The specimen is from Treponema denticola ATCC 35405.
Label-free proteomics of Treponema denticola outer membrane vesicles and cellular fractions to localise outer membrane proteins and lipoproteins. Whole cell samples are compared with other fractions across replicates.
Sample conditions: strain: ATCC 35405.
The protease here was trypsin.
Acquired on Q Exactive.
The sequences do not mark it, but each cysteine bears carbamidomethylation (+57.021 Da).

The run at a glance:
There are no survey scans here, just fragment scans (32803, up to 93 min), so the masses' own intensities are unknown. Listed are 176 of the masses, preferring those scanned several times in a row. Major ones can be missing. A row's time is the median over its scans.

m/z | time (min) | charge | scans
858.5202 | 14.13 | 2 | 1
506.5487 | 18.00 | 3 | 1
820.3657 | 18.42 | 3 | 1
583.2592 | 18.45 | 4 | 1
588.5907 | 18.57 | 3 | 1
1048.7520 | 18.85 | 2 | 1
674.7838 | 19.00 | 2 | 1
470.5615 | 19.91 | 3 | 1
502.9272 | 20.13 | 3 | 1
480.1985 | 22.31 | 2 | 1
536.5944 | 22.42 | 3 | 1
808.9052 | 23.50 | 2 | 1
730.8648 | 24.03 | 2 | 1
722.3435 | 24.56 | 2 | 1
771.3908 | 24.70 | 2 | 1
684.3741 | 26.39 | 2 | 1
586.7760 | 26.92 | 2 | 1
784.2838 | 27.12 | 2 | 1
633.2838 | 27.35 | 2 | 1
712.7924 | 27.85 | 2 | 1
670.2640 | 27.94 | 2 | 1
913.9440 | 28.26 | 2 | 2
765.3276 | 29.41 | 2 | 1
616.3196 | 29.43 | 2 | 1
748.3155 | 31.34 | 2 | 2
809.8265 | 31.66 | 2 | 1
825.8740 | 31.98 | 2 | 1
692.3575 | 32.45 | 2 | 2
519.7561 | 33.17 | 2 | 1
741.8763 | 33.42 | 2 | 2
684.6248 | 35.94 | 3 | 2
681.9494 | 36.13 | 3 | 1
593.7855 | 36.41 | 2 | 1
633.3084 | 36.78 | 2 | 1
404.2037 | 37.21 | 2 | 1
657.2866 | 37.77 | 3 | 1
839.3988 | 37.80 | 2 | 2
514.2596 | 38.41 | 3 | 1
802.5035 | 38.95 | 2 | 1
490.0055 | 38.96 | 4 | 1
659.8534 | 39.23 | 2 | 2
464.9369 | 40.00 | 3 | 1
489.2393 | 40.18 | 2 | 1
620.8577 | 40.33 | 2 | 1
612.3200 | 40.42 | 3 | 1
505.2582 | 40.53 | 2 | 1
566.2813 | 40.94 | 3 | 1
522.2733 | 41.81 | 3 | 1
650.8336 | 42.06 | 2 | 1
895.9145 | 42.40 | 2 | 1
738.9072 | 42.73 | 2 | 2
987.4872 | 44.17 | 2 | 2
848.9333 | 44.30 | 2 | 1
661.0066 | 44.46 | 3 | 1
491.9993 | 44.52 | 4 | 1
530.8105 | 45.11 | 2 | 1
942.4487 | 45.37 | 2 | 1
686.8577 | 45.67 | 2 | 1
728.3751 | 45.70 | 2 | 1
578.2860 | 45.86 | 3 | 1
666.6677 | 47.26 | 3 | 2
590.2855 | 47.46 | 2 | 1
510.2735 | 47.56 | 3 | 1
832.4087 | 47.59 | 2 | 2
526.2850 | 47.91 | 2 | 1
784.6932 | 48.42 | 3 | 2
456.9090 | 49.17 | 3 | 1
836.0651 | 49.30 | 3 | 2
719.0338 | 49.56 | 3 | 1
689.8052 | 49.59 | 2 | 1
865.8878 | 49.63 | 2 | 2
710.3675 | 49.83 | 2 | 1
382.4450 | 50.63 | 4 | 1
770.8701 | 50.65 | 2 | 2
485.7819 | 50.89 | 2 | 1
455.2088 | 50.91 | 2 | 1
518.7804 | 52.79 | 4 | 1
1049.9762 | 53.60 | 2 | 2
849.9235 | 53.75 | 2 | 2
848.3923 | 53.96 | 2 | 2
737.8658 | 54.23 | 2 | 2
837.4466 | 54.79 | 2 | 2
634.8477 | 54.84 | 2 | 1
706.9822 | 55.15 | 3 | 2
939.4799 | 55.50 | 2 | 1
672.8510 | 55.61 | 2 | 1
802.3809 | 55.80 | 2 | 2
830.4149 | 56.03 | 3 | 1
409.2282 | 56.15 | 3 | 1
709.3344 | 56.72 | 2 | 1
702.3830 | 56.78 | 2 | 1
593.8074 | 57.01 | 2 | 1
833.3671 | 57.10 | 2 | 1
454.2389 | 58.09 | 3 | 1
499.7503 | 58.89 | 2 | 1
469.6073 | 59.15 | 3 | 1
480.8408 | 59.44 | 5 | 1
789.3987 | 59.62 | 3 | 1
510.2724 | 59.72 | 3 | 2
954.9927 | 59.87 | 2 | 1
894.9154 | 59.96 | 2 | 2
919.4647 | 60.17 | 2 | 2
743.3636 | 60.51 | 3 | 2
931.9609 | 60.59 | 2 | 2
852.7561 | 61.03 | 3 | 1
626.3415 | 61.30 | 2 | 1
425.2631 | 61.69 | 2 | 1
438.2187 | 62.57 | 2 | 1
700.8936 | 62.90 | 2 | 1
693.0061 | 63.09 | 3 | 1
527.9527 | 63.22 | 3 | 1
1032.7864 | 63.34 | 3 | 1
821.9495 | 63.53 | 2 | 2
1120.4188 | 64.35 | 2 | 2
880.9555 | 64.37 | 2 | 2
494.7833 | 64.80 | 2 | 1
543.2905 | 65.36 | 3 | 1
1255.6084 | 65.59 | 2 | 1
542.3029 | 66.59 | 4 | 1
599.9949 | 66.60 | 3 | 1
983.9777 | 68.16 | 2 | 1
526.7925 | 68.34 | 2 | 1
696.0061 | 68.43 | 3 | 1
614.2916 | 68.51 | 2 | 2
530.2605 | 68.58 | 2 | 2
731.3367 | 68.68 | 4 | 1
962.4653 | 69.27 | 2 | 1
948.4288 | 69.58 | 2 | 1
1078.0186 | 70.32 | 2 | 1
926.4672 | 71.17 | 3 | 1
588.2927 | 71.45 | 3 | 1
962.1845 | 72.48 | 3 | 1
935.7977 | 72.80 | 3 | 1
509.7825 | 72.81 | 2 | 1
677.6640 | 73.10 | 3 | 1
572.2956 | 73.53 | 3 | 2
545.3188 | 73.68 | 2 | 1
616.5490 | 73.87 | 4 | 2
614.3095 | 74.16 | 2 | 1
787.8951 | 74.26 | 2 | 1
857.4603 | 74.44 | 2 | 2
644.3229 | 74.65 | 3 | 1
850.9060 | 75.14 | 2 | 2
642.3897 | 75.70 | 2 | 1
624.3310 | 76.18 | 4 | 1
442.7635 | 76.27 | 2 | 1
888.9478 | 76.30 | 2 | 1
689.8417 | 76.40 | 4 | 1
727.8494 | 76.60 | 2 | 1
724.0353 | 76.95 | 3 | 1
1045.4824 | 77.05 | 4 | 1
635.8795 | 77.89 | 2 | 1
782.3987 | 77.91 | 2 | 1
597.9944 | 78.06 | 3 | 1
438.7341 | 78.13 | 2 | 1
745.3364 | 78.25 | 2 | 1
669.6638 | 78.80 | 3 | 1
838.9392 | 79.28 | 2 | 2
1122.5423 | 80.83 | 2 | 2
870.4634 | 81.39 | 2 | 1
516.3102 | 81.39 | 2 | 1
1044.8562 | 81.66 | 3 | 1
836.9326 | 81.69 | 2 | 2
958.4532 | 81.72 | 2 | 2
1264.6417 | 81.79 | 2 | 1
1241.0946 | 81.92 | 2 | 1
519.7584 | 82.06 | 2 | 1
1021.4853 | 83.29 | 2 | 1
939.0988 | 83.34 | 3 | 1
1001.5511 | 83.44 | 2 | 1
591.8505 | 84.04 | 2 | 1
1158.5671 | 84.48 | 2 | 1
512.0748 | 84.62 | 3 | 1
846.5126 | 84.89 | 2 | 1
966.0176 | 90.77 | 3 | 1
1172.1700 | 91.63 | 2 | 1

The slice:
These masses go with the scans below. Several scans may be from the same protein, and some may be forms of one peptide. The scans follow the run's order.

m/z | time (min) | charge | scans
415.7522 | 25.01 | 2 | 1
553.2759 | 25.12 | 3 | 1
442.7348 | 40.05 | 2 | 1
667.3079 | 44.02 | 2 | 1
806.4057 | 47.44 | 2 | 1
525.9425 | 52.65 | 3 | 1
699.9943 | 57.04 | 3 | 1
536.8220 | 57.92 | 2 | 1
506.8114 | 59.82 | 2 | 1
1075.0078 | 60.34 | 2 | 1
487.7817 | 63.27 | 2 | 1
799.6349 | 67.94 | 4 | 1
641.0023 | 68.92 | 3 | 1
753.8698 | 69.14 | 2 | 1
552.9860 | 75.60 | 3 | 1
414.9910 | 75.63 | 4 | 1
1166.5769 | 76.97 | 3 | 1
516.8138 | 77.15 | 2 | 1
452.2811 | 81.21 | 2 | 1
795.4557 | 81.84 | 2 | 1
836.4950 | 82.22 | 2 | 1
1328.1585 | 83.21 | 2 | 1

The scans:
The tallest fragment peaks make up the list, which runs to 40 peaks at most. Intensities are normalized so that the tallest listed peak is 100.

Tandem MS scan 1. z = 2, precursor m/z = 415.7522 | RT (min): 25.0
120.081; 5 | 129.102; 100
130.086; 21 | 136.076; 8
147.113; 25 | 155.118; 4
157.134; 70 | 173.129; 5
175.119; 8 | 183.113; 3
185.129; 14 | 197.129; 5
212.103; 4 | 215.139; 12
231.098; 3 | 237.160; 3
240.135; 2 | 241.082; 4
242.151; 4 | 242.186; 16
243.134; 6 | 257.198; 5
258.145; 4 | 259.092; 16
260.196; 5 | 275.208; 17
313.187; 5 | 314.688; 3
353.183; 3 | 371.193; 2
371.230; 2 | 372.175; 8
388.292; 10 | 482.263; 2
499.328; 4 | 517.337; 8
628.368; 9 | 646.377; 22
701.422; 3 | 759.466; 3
Fragment assignments: {"129.102": "y1-H2O", "130.086": "y1-NH3", "147.113": "y1", "157.134": "a2", "185.129": "b2", "215.139": "internal LE-CO", "231.098": "internal EE-CO", "241.082": "internal EE-H2O", "242.186": "internal LK", "243.134": "internal LE", "257.198": "y2-H2O", "259.092": "internal EE", "275.208": "y2", "314.688": "y5-H2O++", "371.230": "y6-H2O++", "372.175": "internal LEE", "388.292": "y3", "499.328": "y4-H2O", "517.337": "y4", "628.368": "y5-H2O", "646.377": "y5", "759.466": "y6"}
Best candidate: ALEELKK [very high, 99%]
Protein: Oligopeptidase F (pepF, Q73JD6)

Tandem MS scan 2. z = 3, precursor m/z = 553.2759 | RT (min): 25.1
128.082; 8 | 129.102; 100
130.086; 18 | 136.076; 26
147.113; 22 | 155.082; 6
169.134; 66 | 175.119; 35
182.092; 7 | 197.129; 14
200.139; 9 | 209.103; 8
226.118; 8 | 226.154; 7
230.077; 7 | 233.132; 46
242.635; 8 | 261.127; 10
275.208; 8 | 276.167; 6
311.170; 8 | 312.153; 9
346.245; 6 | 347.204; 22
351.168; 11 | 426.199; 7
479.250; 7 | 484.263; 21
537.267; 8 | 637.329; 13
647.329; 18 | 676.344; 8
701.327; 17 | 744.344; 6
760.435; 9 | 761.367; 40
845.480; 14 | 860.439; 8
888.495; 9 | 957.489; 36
Fragment assignments: {"136.076": "Imm-Y", "175.119": "y1", "226.154": "b2", "242.635": "y4++", "276.167": "y2", "311.170": "internal PVN", "312.153": "internal PVD", "347.204": "y3", "351.168": "b6++", "426.199": "internal PVDN", "479.250": "y8++", "484.263": "y4", "537.267": "b5-NH3", "637.329": "b6-CH4SO", "647.329": "y5", "701.327": "b6", "744.344": "y6-NH3", "761.367": "y6", "860.439": "y7", "957.489": "y8"}
Best candidate: KPVDNM[+15.9949]PVNYHATR [very high, 99%]
Protein: HD domain protein (TDE_2302, Q73KB7)

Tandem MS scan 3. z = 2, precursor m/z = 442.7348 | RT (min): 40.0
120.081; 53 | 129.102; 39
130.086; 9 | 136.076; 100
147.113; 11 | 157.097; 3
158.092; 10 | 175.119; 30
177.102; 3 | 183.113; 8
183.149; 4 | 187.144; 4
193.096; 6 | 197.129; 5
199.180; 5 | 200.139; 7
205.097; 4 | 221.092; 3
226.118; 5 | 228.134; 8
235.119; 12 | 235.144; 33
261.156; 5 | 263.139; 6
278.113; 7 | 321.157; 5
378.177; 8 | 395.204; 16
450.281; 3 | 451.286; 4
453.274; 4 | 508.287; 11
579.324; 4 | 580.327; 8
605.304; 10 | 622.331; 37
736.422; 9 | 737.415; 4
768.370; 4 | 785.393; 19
Fragment assignments: {"136.076": "Imm-Y", "158.092": "y1-NH3", "175.119": "y1", "193.096": "internal GY-CO", "200.139": "internal NL-CO", "221.092": "internal GY", "228.134": "internal NL", "235.144": "a2", "263.139": "b2", "278.113": "internal YN", "321.157": "y2-NH3", "378.177": "y3-NH3", "395.204": "y3", "508.287": "y4", "605.304": "y5-NH3", "622.331": "y5", "768.370": "y6-NH3", "785.393": "y6"}
Best candidate: VYNLGYR [very high, 99%]
Protein: TPR domain protein (TDE_2696, Q73J80)

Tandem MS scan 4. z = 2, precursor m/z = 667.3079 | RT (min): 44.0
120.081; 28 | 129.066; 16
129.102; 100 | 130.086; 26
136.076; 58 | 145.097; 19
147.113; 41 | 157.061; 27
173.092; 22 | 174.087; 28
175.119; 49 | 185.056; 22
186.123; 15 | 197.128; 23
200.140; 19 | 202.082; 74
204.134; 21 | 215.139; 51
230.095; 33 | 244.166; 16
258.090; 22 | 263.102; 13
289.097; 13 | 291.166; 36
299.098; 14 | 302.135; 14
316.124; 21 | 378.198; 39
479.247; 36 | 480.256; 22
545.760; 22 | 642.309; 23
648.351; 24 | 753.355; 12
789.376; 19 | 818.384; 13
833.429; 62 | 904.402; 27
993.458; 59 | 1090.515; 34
Fragment assignments: {"120.081": "Imm-F", "129.102": "y1-H2O", "130.086": "y1-NH3", "136.076": "Imm-Y", "147.113": "y1", "174.087": "a2", "185.056": "b2-NH3", "186.123": "y2-H2O", "202.082": "b2", "204.134": "y2", "263.102": "internal DF", "291.166": "y3", "299.098": "b3-NH3", "316.124": "b3", "378.198": "y4", "479.247": "y5", "642.309": "y6", "789.376": "y7", "904.402": "y8"}
Best candidate: NSNIDFYTSSGK isolated at M+1 [very high, 99%]
Protein: Translocation and assembly module TamB C-terminal domain-containing protein (TDE_2600, Q73JH5)

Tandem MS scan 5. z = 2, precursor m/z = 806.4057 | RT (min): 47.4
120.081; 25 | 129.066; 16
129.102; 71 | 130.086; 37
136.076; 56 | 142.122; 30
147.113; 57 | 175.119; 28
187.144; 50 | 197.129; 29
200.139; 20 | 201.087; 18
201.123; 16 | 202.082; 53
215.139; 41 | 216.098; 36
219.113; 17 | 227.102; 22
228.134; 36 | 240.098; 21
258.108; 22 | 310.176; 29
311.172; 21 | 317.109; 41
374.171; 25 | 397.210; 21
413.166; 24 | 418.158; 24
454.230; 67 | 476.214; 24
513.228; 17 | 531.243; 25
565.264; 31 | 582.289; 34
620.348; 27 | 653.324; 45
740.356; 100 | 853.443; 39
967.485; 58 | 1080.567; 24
Fragment assignments: {"129.102": "y1-H2O", "130.086": "y1-NH3", "136.076": "Imm-Y", "147.113": "y1", "187.144": "a2", "197.129": "b2-H2O", "200.139": "internal IN-CO", "201.123": "internal LS", "202.082": "internal NS", "215.139": "b2", "216.098": "internal TN", "228.134": "internal IN", "310.176": "y2", "311.172": "b3-H2O", "317.109": "internal NSD", "397.210": "y3", "418.158": "internal TNSD", "454.230": "y4", "513.228": "b5-H2O", "531.243": "b5", "565.264": "y5-NH3", "582.289": "y5", "653.324": "y6", "740.356": "y7", "853.443": "y8", "967.485": "y9", "1080.567": "y10"}
Best candidate: LTNSDINLSAQGSYK isolated at M+1 [very high, 99%]
Protein: Translocation and assembly module TamB C-terminal domain-containing protein (TDE_2600, Q73JH5)

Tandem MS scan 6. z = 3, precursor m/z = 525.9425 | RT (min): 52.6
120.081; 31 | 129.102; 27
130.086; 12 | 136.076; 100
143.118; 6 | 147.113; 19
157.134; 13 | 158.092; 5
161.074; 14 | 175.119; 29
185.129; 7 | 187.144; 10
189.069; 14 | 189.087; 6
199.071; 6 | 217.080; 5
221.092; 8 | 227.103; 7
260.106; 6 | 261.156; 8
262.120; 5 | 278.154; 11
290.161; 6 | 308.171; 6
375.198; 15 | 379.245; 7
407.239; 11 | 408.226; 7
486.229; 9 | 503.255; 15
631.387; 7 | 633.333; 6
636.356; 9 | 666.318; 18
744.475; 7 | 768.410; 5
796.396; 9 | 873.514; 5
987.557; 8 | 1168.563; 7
Fragment assignments: {"158.092": "y1-NH3", "161.074": "a2", "175.119": "y1", "189.069": "b2", "260.106": "b3", "631.387": "y5", "744.475": "y6", "873.514": "y7", "987.557": "y8"}
Best candidate: GMALSENELNTLKR [very high, 98%]
Protein: HD domain protein (TDE_2302, Q73KB7)

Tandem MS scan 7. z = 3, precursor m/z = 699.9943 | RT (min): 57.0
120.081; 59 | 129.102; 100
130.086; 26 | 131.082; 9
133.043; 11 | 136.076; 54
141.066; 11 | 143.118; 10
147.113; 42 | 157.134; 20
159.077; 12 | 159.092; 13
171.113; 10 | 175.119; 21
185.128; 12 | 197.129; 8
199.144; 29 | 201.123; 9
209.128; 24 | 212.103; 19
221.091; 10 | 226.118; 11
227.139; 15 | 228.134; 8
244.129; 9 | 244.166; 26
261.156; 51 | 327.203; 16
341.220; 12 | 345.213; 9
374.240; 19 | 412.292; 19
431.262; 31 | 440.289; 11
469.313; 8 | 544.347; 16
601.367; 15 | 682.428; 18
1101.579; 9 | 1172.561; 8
Fragment assignments: {"120.081": "Imm-F", "129.102": "y1-H2O", "130.086": "y1-NH3", "131.082": "a2", "136.076": "Imm-Y", "141.066": "b2-H2O", "147.113": "y1", "159.077": "b2", "212.103": "b3-H2O"}
Best candidate: ASAFIDNDKM[+15.9949]NLYESSFK isolated at M+2 [low, 60%]
Protein: Translocation and assembly module TamB C-terminal domain-containing protein (TDE_2600, Q73JH5), if the peptide is right

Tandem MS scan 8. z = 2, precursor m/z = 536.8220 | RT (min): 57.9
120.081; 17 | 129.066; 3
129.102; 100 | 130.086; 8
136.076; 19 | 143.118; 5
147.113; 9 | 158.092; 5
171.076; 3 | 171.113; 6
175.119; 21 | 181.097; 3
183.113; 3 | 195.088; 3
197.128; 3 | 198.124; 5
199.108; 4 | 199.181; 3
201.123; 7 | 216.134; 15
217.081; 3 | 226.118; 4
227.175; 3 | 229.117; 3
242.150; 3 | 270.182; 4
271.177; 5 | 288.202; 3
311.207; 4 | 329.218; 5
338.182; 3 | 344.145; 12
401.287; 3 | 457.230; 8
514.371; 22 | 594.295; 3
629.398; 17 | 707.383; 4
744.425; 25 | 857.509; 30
Fragment assignments: {"158.092": "y1-NH3", "175.119": "y1", "198.124": "b2-H2O", "199.108": "b2-NH3", "199.181": "internal LL-CO", "201.123": "internal ID-CO", "216.134": "b2", "227.175": "internal LL", "229.117": "internal ID", "271.177": "y2-NH3", "288.202": "y2", "311.207": "b3-H2O", "329.218": "b3", "344.145": "internal IDD", "401.287": "y3", "457.230": "internal IDDL", "514.371": "y4", "629.398": "y5", "744.425": "y6", "857.509": "y7"}
Best candidate: SKIDDLLLR [very high, 99%]
Protein: TPR domain protein (TDE_2696, Q73J80)

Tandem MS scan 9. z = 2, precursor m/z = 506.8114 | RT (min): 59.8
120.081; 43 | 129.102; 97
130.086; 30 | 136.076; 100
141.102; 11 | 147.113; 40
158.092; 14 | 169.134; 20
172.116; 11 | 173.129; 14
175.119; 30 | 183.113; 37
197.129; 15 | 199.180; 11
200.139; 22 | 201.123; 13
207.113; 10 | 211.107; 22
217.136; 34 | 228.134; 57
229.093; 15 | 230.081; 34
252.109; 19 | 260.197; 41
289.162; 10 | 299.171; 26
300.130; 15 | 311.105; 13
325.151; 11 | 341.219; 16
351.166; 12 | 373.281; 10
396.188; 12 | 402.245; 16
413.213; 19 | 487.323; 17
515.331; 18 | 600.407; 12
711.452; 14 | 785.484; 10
Fragment assignments: {"129.102": "y1-H2O", "130.086": "y1-NH3", "147.113": "y1", "200.139": "a2", "211.107": "b2-NH3", "228.134": "b2", "260.197": "y2", "299.171": "internal NAL", "300.130": "internal NNA", "325.151": "b3-NH3", "341.219": "internal LNI", "373.281": "y3", "396.188": "b4-NH3", "413.213": "b4", "487.323": "y4", "600.407": "y5", "785.484": "y7"}
Best candidate: LNNALNILK [very high, 99%]
Protein: TPR domain protein (TDE_2696, Q73J80)
Likely also present: CPFTHYPVIIGGR (3+), giving y1 175.119, y3 289.162, y4 402.245, y5 515.331, y7 711.452

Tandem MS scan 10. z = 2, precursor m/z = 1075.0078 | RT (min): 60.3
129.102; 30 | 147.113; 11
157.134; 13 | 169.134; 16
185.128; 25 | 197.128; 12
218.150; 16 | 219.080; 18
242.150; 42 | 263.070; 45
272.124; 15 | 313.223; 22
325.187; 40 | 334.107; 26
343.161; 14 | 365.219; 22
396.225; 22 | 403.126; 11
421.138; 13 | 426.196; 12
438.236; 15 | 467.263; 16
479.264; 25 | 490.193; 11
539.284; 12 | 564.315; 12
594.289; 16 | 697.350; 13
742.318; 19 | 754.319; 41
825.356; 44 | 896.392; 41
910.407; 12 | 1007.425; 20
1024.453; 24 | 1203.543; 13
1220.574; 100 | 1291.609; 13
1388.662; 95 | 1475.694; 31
Fragment assignments: {"129.102": "y1-H2O", "147.113": "y1", "157.134": "a2", "169.134": "internal PV-CO", "185.128": "b2", "197.128": "internal PV", "218.150": "y2", "219.080": "internal M[+15.9949]A", "242.150": "b3", "263.070": "internal DM[+15.9949]", "272.124": "internal GVD", "325.187": "internal PVQ", "334.107": "internal DM[+15.9949]A", "343.161": "internal AGVD", "365.219": "y3", "396.225": "internal APVQ", "421.138": "internal DM[+15.9949]AS", "438.236": "b5-H2O", "467.263": "internal PVQAA", "479.264": "y4", "539.284": "b6-CH4SO", "564.315": "internal PAPVQA", "594.289": "y5", "697.350": "b8-CH4SO", "754.319": "y6", "825.356": "y7", "896.392": "y8", "1007.425": "y9-NH3", "1024.453": "y9", "1203.543": "y11-NH3", "1220.574": "y11", "1291.609": "y12", "1388.662": "y13", "1475.694": "y14"}
Best candidate: LAGVDM[+15.9949]ASPAPVQAACDNFAK [very high, 99%]
Protein: Oligopeptidase F (pepF, Q73JD6)

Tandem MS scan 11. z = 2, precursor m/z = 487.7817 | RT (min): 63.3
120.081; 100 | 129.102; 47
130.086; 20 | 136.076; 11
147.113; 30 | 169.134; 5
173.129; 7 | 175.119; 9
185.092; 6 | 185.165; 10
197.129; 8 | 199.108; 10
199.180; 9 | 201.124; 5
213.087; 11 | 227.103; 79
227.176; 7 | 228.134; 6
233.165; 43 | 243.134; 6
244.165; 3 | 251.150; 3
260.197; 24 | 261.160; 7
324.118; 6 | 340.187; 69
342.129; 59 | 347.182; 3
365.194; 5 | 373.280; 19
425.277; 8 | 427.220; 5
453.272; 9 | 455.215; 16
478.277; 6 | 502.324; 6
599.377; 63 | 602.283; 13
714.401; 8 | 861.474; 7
Fragment assignments: {"120.081": "Imm-F", "129.102": "y1-H2O", "130.086": "y1-NH3", "147.113": "y1", "185.092": "internal DP-CO", "199.108": "internal PE-CO", "199.180": "internal II-CO", "213.087": "internal DP", "227.103": "internal PE", "227.176": "internal II", "233.165": "a2", "243.134": "internal EI", "260.197": "y2", "261.160": "b2", "324.118": "internal DPE-H2O", "340.187": "internal PEI", "342.129": "internal DPE", "373.280": "y3", "453.272": "internal PEII", "455.215": "internal DPEI", "502.324": "y4", "599.377": "y5", "602.283": "b5", "714.401": "y6", "861.474": "y7"}
Best candidate: IFDPEIIK [very high, 99%]
Protein: HD domain protein (TDE_2302, Q73KB7)

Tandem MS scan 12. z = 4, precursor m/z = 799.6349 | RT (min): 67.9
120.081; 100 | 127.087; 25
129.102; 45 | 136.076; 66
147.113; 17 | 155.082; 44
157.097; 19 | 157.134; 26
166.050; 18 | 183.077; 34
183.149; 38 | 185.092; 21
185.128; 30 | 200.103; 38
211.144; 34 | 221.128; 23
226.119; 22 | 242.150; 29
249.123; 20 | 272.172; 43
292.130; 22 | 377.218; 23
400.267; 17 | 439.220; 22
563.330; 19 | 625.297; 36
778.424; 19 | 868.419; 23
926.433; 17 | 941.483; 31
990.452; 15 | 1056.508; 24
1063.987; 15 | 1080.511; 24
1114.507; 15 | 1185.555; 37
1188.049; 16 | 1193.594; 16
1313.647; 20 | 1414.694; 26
Fragment assignments: none made
Best candidate: unassigned

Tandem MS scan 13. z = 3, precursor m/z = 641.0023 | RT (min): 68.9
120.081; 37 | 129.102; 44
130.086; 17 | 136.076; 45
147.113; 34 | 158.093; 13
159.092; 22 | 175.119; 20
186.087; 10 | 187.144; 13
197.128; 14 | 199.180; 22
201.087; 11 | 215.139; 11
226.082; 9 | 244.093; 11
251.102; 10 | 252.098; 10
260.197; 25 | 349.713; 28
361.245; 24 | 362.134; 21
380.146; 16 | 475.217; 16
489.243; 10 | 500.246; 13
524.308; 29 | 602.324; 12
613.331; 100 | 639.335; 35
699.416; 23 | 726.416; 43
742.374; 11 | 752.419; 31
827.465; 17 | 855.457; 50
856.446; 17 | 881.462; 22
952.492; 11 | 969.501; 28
Fragment assignments: {"129.102": "y1-H2O", "130.086": "y1-NH3", "136.076": "Imm-Y", "147.113": "y1", "158.093": "internal NA-CO", "186.087": "internal NA", "187.144": "internal TL-CO", "197.128": "internal TL-H2O", "199.180": "a2", "201.087": "internal AE", "215.139": "internal TL", "226.082": "internal EN-H2O", "244.093": "internal EN", "260.197": "y2", "361.245": "y3", "362.134": "internal DYT-H2O", "380.146": "internal DYT", "500.246": "internal LRDD", "524.308": "y4", "613.331": "b5", "639.335": "y5", "726.416": "b6", "752.419": "y6", "827.465": "a7", "855.457": "b7", "881.462": "y7", "952.492": "y8", "969.501": "b8"}
Best candidate: LLRDDLENAEIDYTLK [very high, 99%]
Protein: TPR domain protein (TDE_2696, Q73J80)

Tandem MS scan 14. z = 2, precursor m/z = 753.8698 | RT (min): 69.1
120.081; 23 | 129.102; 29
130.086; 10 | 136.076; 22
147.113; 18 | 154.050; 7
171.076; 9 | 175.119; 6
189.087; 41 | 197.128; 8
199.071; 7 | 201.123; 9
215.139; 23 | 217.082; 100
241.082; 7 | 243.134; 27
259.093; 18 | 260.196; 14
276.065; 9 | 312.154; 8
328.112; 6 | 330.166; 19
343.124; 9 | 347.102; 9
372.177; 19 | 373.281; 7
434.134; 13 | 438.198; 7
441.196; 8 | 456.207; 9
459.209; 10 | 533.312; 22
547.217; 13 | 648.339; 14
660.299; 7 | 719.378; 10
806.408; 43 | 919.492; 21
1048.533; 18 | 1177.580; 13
Fragment assignments: {"129.102": "y1-H2O", "130.086": "y1-NH3", "147.113": "y1", "189.087": "a2", "199.071": "b2-H2O", "201.123": "internal IS", "215.139": "internal EI-CO", "217.082": "b2", "241.082": "internal EE-H2O", "243.134": "internal EI", "259.093": "internal EE", "260.196": "y2", "276.065": "internal DC", "312.154": "b3-H2O", "330.166": "b3", "347.102": "internal ADC", "372.177": "internal EIE", "373.281": "y3", "434.134": "internal SADC", "441.196": "b4-H2O", "459.209": "b4", "533.312": "y4", "648.339": "y5", "719.378": "y6", "806.408": "y7", "919.492": "y8", "1048.533": "y9", "1177.580": "y10"}
Best candidate: SEIEEISADCILK [very high, 99%]
Protein: HD domain protein (TDE_2302, Q73KB7)

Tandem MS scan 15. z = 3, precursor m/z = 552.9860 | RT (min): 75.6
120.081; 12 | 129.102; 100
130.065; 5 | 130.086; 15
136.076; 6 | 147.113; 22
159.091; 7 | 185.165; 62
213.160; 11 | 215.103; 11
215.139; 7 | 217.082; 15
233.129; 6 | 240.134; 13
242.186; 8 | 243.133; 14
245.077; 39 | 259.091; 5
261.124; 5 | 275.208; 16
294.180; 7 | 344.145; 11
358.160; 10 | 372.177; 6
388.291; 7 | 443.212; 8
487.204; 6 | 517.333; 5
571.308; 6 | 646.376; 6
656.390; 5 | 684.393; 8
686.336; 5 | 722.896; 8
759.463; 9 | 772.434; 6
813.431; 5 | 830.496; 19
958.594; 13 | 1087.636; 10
Against scan 1, the neutral mass is about 826.45 Da heavier. Recurring here: scan 1's y1, y2, y3, y4, y5 and y6.
Fragment assignments: {"129.102": "y1-H2O", "130.086": "y1-NH3", "147.113": "y1", "185.165": "a2", "213.160": "b2", "275.208": "y2", "344.145": "internal VDE", "358.160": "internal DEL", "372.177": "internal ELE", "388.291": "y3", "443.212": "internal ALEE", "487.204": "internal DELE", "517.333": "y4", "646.376": "y5", "722.896": "y12++", "759.463": "y6", "772.434": "y13++", "830.496": "y7", "958.594": "y8", "1087.636": "y9"}
Best candidate: IVDELEKALEELKK [very high, 99%]
Protein: Oligopeptidase F (pepF, Q73JD6)

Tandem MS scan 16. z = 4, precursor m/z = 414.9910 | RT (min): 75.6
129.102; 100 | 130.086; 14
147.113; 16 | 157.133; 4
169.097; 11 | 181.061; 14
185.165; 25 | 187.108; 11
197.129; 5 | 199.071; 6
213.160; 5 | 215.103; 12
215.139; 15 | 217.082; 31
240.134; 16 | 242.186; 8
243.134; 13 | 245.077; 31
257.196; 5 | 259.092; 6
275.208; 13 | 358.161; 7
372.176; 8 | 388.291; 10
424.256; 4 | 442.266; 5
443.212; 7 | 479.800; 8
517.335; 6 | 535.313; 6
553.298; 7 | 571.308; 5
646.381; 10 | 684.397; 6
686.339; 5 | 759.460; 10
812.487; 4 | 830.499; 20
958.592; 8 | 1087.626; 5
The same neutral mass as scan 15, at another charge and at about the same time. Shared peaks include scan 15's y2, y3, y4, y5, y6, y7, y8 and y9.
Fragment assignments: {"129.102": "y1-H2O", "130.086": "y1-NH3", "147.113": "y1", "185.165": "a2", "213.160": "b2", "257.196": "y2-H2O", "275.208": "y2", "358.161": "internal DEL", "372.176": "internal ELE", "388.291": "y3", "442.266": "internal LEKA", "443.212": "internal ALEE", "479.800": "y8++", "517.335": "y4", "535.313": "y9-H2O++", "646.381": "y5", "759.460": "y6", "812.487": "y7-H2O", "830.499": "y7", "958.592": "y8", "1087.626": "y9"}
Best candidate: IVDELEKALEELKK [very high, 99%]
Protein: Oligopeptidase F (pepF, Q73JD6)

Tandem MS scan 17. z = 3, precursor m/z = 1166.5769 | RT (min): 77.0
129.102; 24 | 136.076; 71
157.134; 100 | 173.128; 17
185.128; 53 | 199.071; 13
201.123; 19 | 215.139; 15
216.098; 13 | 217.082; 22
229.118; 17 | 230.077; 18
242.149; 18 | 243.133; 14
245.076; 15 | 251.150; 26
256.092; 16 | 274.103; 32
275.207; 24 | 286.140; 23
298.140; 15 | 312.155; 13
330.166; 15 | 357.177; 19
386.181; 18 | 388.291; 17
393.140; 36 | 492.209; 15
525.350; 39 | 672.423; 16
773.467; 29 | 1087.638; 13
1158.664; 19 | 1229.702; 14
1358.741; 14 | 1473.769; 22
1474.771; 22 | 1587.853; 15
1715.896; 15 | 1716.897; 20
Fragment assignments: none made
Best candidate: no confident match

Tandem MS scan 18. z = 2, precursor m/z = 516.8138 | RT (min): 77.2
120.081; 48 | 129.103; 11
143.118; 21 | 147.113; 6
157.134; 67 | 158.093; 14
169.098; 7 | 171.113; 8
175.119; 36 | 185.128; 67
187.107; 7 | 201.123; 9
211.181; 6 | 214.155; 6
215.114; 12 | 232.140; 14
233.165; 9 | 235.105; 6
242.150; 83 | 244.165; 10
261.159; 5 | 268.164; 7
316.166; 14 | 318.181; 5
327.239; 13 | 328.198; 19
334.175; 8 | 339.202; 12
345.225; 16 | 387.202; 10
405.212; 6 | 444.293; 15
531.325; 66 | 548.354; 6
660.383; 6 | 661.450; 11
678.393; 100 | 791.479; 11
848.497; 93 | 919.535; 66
Fragment assignments: {"120.081": "Imm-F", "143.118": "internal GL-CO", "157.134": "a2", "158.093": "y1-NH3", "169.098": "internal SV-H2O", "171.113": "internal GL", "175.119": "y1", "185.128": "b2", "187.107": "internal SV", "214.155": "a3", "215.114": "y2-NH3", "232.140": "y2", "233.165": "internal LF-CO", "242.150": "b3", "261.159": "internal LF", "316.166": "internal FSV-H2O", "318.181": "internal GLF", "328.198": "y3-NH3", "334.175": "internal FSV", "345.225": "y3", "405.212": "internal GLFS", "444.293": "y4", "531.325": "y5", "660.383": "y6-H2O", "678.393": "y6", "791.479": "y7", "848.497": "y8", "919.535": "y9"}
Best candidate: IAGLFSVLGR [very high, 99%]
Protein: Undecaprenyl-diphosphatase (uppP, P60941)

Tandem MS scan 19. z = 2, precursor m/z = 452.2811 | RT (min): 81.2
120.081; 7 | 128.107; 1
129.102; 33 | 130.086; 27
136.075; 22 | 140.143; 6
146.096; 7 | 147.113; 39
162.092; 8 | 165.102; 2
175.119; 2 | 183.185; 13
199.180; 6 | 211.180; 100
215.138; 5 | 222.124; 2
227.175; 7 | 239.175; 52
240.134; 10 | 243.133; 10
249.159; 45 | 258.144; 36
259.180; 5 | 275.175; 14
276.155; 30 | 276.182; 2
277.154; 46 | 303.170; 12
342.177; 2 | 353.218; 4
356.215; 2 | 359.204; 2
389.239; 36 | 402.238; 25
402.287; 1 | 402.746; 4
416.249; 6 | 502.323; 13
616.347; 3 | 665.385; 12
Fragment assignments: none made
Best candidate: unidentified

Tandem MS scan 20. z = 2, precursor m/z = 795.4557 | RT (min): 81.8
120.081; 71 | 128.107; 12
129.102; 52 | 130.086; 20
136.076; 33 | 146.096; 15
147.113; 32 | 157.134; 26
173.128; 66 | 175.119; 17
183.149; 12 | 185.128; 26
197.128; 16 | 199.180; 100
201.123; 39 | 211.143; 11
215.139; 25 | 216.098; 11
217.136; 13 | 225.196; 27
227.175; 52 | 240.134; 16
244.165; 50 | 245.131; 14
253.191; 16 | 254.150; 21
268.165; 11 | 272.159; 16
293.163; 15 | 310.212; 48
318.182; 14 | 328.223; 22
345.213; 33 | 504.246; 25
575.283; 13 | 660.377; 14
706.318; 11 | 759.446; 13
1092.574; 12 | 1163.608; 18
Fragment assignments: {"120.081": "Imm-F", "129.102": "y1-H2O", "130.086": "y1-NH3", "147.113": "y1", "173.128": "internal TV-CO", "197.128": "internal IT-H2O", "199.180": "a2", "201.123": "internal TV", "215.139": "internal IT", "217.136": "internal MI-CO", "227.175": "b2", "244.165": "y2", "245.131": "internal MI", "254.150": "internal TVA-H2O", "272.159": "internal TVA", "310.212": "b3-H2O", "318.182": "internal AFV", "328.223": "b3", "345.213": "y3", "660.377": "y6", "759.446": "y7", "1092.574": "y10", "1163.608": "y11"}
Best candidate: IITVADAFVAMITPK [very high, 99%]
Protein: HD domain protein (TDE_2302, Q73KB7)

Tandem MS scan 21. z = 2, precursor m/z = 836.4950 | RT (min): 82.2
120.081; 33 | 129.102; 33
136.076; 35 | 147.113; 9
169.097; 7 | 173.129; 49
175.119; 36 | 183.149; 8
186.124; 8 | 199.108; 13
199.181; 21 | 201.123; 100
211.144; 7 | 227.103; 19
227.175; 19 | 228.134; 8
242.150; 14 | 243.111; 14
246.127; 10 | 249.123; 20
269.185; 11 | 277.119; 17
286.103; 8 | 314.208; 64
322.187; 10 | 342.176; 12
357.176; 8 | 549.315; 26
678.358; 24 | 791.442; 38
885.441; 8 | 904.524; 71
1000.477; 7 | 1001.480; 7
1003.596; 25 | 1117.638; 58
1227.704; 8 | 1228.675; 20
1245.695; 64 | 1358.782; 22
Fragment assignments: {"120.081": "Imm-F", "173.129": "a2", "175.119": "y1", "199.181": "internal LL-CO", "201.123": "b2", "227.175": "internal LL", "228.134": "internal NL", "242.150": "internal IQ", "243.111": "internal QN", "314.208": "b3", "322.187": "y2", "342.176": "internal QNV", "357.176": "internal LEN", "549.315": "y4", "678.358": "y5", "791.442": "y6", "904.524": "y7", "1003.596": "y8", "1117.638": "y9", "1228.675": "y10-NH3", "1245.695": "y10", "1358.782": "y11"}
Best candidate: SLLIQNVILENLFR [very high, 99%]
Protein: Translocation and assembly module TamB C-terminal domain-containing protein (TDE_2600, Q73JH5)

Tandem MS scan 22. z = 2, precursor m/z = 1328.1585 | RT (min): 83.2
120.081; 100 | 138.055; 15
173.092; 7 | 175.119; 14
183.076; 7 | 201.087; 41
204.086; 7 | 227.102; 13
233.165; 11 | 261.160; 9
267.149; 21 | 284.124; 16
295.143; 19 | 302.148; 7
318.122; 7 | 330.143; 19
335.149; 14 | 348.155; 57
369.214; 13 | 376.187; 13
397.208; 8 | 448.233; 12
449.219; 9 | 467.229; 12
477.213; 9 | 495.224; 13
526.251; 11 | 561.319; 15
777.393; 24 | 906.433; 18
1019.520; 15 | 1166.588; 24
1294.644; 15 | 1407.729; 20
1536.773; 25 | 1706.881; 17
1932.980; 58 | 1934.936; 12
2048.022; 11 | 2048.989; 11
Fragment assignments: {"120.081": "Imm-F", "173.092": "a2", "175.119": "y1", "183.076": "b2-H2O", "201.087": "b2", "227.102": "internal PE", "233.165": "internal FI-CO", "261.160": "internal FI", "267.149": "internal FF-CO", "284.124": "internal PEG", "295.143": "internal FF", "318.122": "y2-NH3", "330.143": "b3-H2O", "335.149": "y2", "348.155": "b3", "376.187": "internal FID", "397.208": "internal PEGI", "448.233": "y3", "467.229": "a4", "477.213": "b4-H2O", "495.224": "b4", "526.251": "internal PEGIE", "561.319": "y4", "777.393": "y6", "906.433": "y7", "1019.520": "y8", "1166.588": "y9", "1294.644": "y10", "1407.729": "y11", "1536.773": "y12", "1706.881": "y14", "1932.980": "y16"}
Best candidate: EAFFIDPEGIELQFLESEIICR [very high, 99%]
Protein: TPR domain protein (TDE_2696, Q73J80)

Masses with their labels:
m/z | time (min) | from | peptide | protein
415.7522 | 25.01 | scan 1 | ALEELKK | pepF
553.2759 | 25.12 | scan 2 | KPVDNM[+15.9949]PVNYHATR | HD domain protein (Q73KB7)
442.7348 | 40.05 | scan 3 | VYNLGYR | TPR domain protein (Q73J80)
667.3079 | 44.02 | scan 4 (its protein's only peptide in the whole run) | NSNIDFYTSSGK isolated at M+1 | Translocation and assembly module TamB C-terminal domain-containing protein (Q73JH5) (rests on one peptide)
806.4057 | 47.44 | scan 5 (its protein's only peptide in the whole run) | LTNSDINLSAQGSYK isolated at M+1 | Translocation and assembly module TamB C-terminal domain-containing protein (Q73JH5) (rests on one peptide)
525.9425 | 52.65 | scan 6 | GMALSENELNTLKR | HD domain protein (Q73KB7)
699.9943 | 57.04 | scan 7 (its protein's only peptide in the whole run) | ASAFIDNDKM[+15.9949]NLYESSFK isolated at M+2 (uncertain) | Translocation and assembly module TamB C-terminal domain-containing protein (Q73JH5), if the peptide is right (rests on one peptide)
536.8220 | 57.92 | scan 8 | SKIDDLLLR | TPR domain protein (Q73J80)
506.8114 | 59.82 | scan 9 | LNNALNILK | TPR domain protein (Q73J80)
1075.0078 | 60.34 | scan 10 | LAGVDM[+15.9949]ASPAPVQAACDNFAK | pepF
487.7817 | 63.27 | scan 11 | IFDPEIIK | HD domain protein (Q73KB7)
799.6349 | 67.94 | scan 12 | unknown | -
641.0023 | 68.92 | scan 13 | LLRDDLENAEIDYTLK | TPR domain protein (Q73J80)
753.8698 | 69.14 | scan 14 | SEIEEISADCILK | HD domain protein (Q73KB7)
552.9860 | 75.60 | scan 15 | IVDELEKALEELKK | pepF
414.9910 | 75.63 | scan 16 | IVDELEKALEELKK | pepF
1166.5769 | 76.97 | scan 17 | unknown | -
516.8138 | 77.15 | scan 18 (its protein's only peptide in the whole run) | IAGLFSVLGR | uppP (rests on one peptide)
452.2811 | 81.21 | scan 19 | unknown | -
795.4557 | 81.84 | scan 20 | IITVADAFVAMITPK | HD domain protein (Q73KB7)
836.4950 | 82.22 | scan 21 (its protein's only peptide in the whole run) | SLLIQNVILENLFR | Translocation and assembly module TamB C-terminal domain-containing protein (Q73JH5) (rests on one peptide)
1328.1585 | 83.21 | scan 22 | EAFFIDPEGIELQFLESEIICR | TPR domain protein (Q73J80)

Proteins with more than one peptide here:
- Scans 1, 10, 15 and 16: 3 peptides of Oligopeptidase F (pepF, Q73JD6). These scans cover residues 595-629 of its 629 residues.
- Scans 2, 6, 11, 14 and 20: 5 peptides of HD domain protein (TDE_2302, Q73KB7). These scans cover residues 33-46, 104-116, 148-161, 300-314 and 336-343 of its 421 residues.
- Scans 3, 8, 9, 13 and 22: 5 peptides of TPR domain protein (TDE_2696, Q73J80). These scans cover residues 10-18, 32-47, 181-202, 207-213 and 290-298 of its 312 residues.
- Scans 4, 5 and 21: 3 peptides of Translocation and assembly module TamB C-terminal domain-containing protein (TDE_2600, Q73JH5). These scans cover residues 191-202, 391-405 and 1391-1404 of its 1505 residues. Scan 7 may belong here too.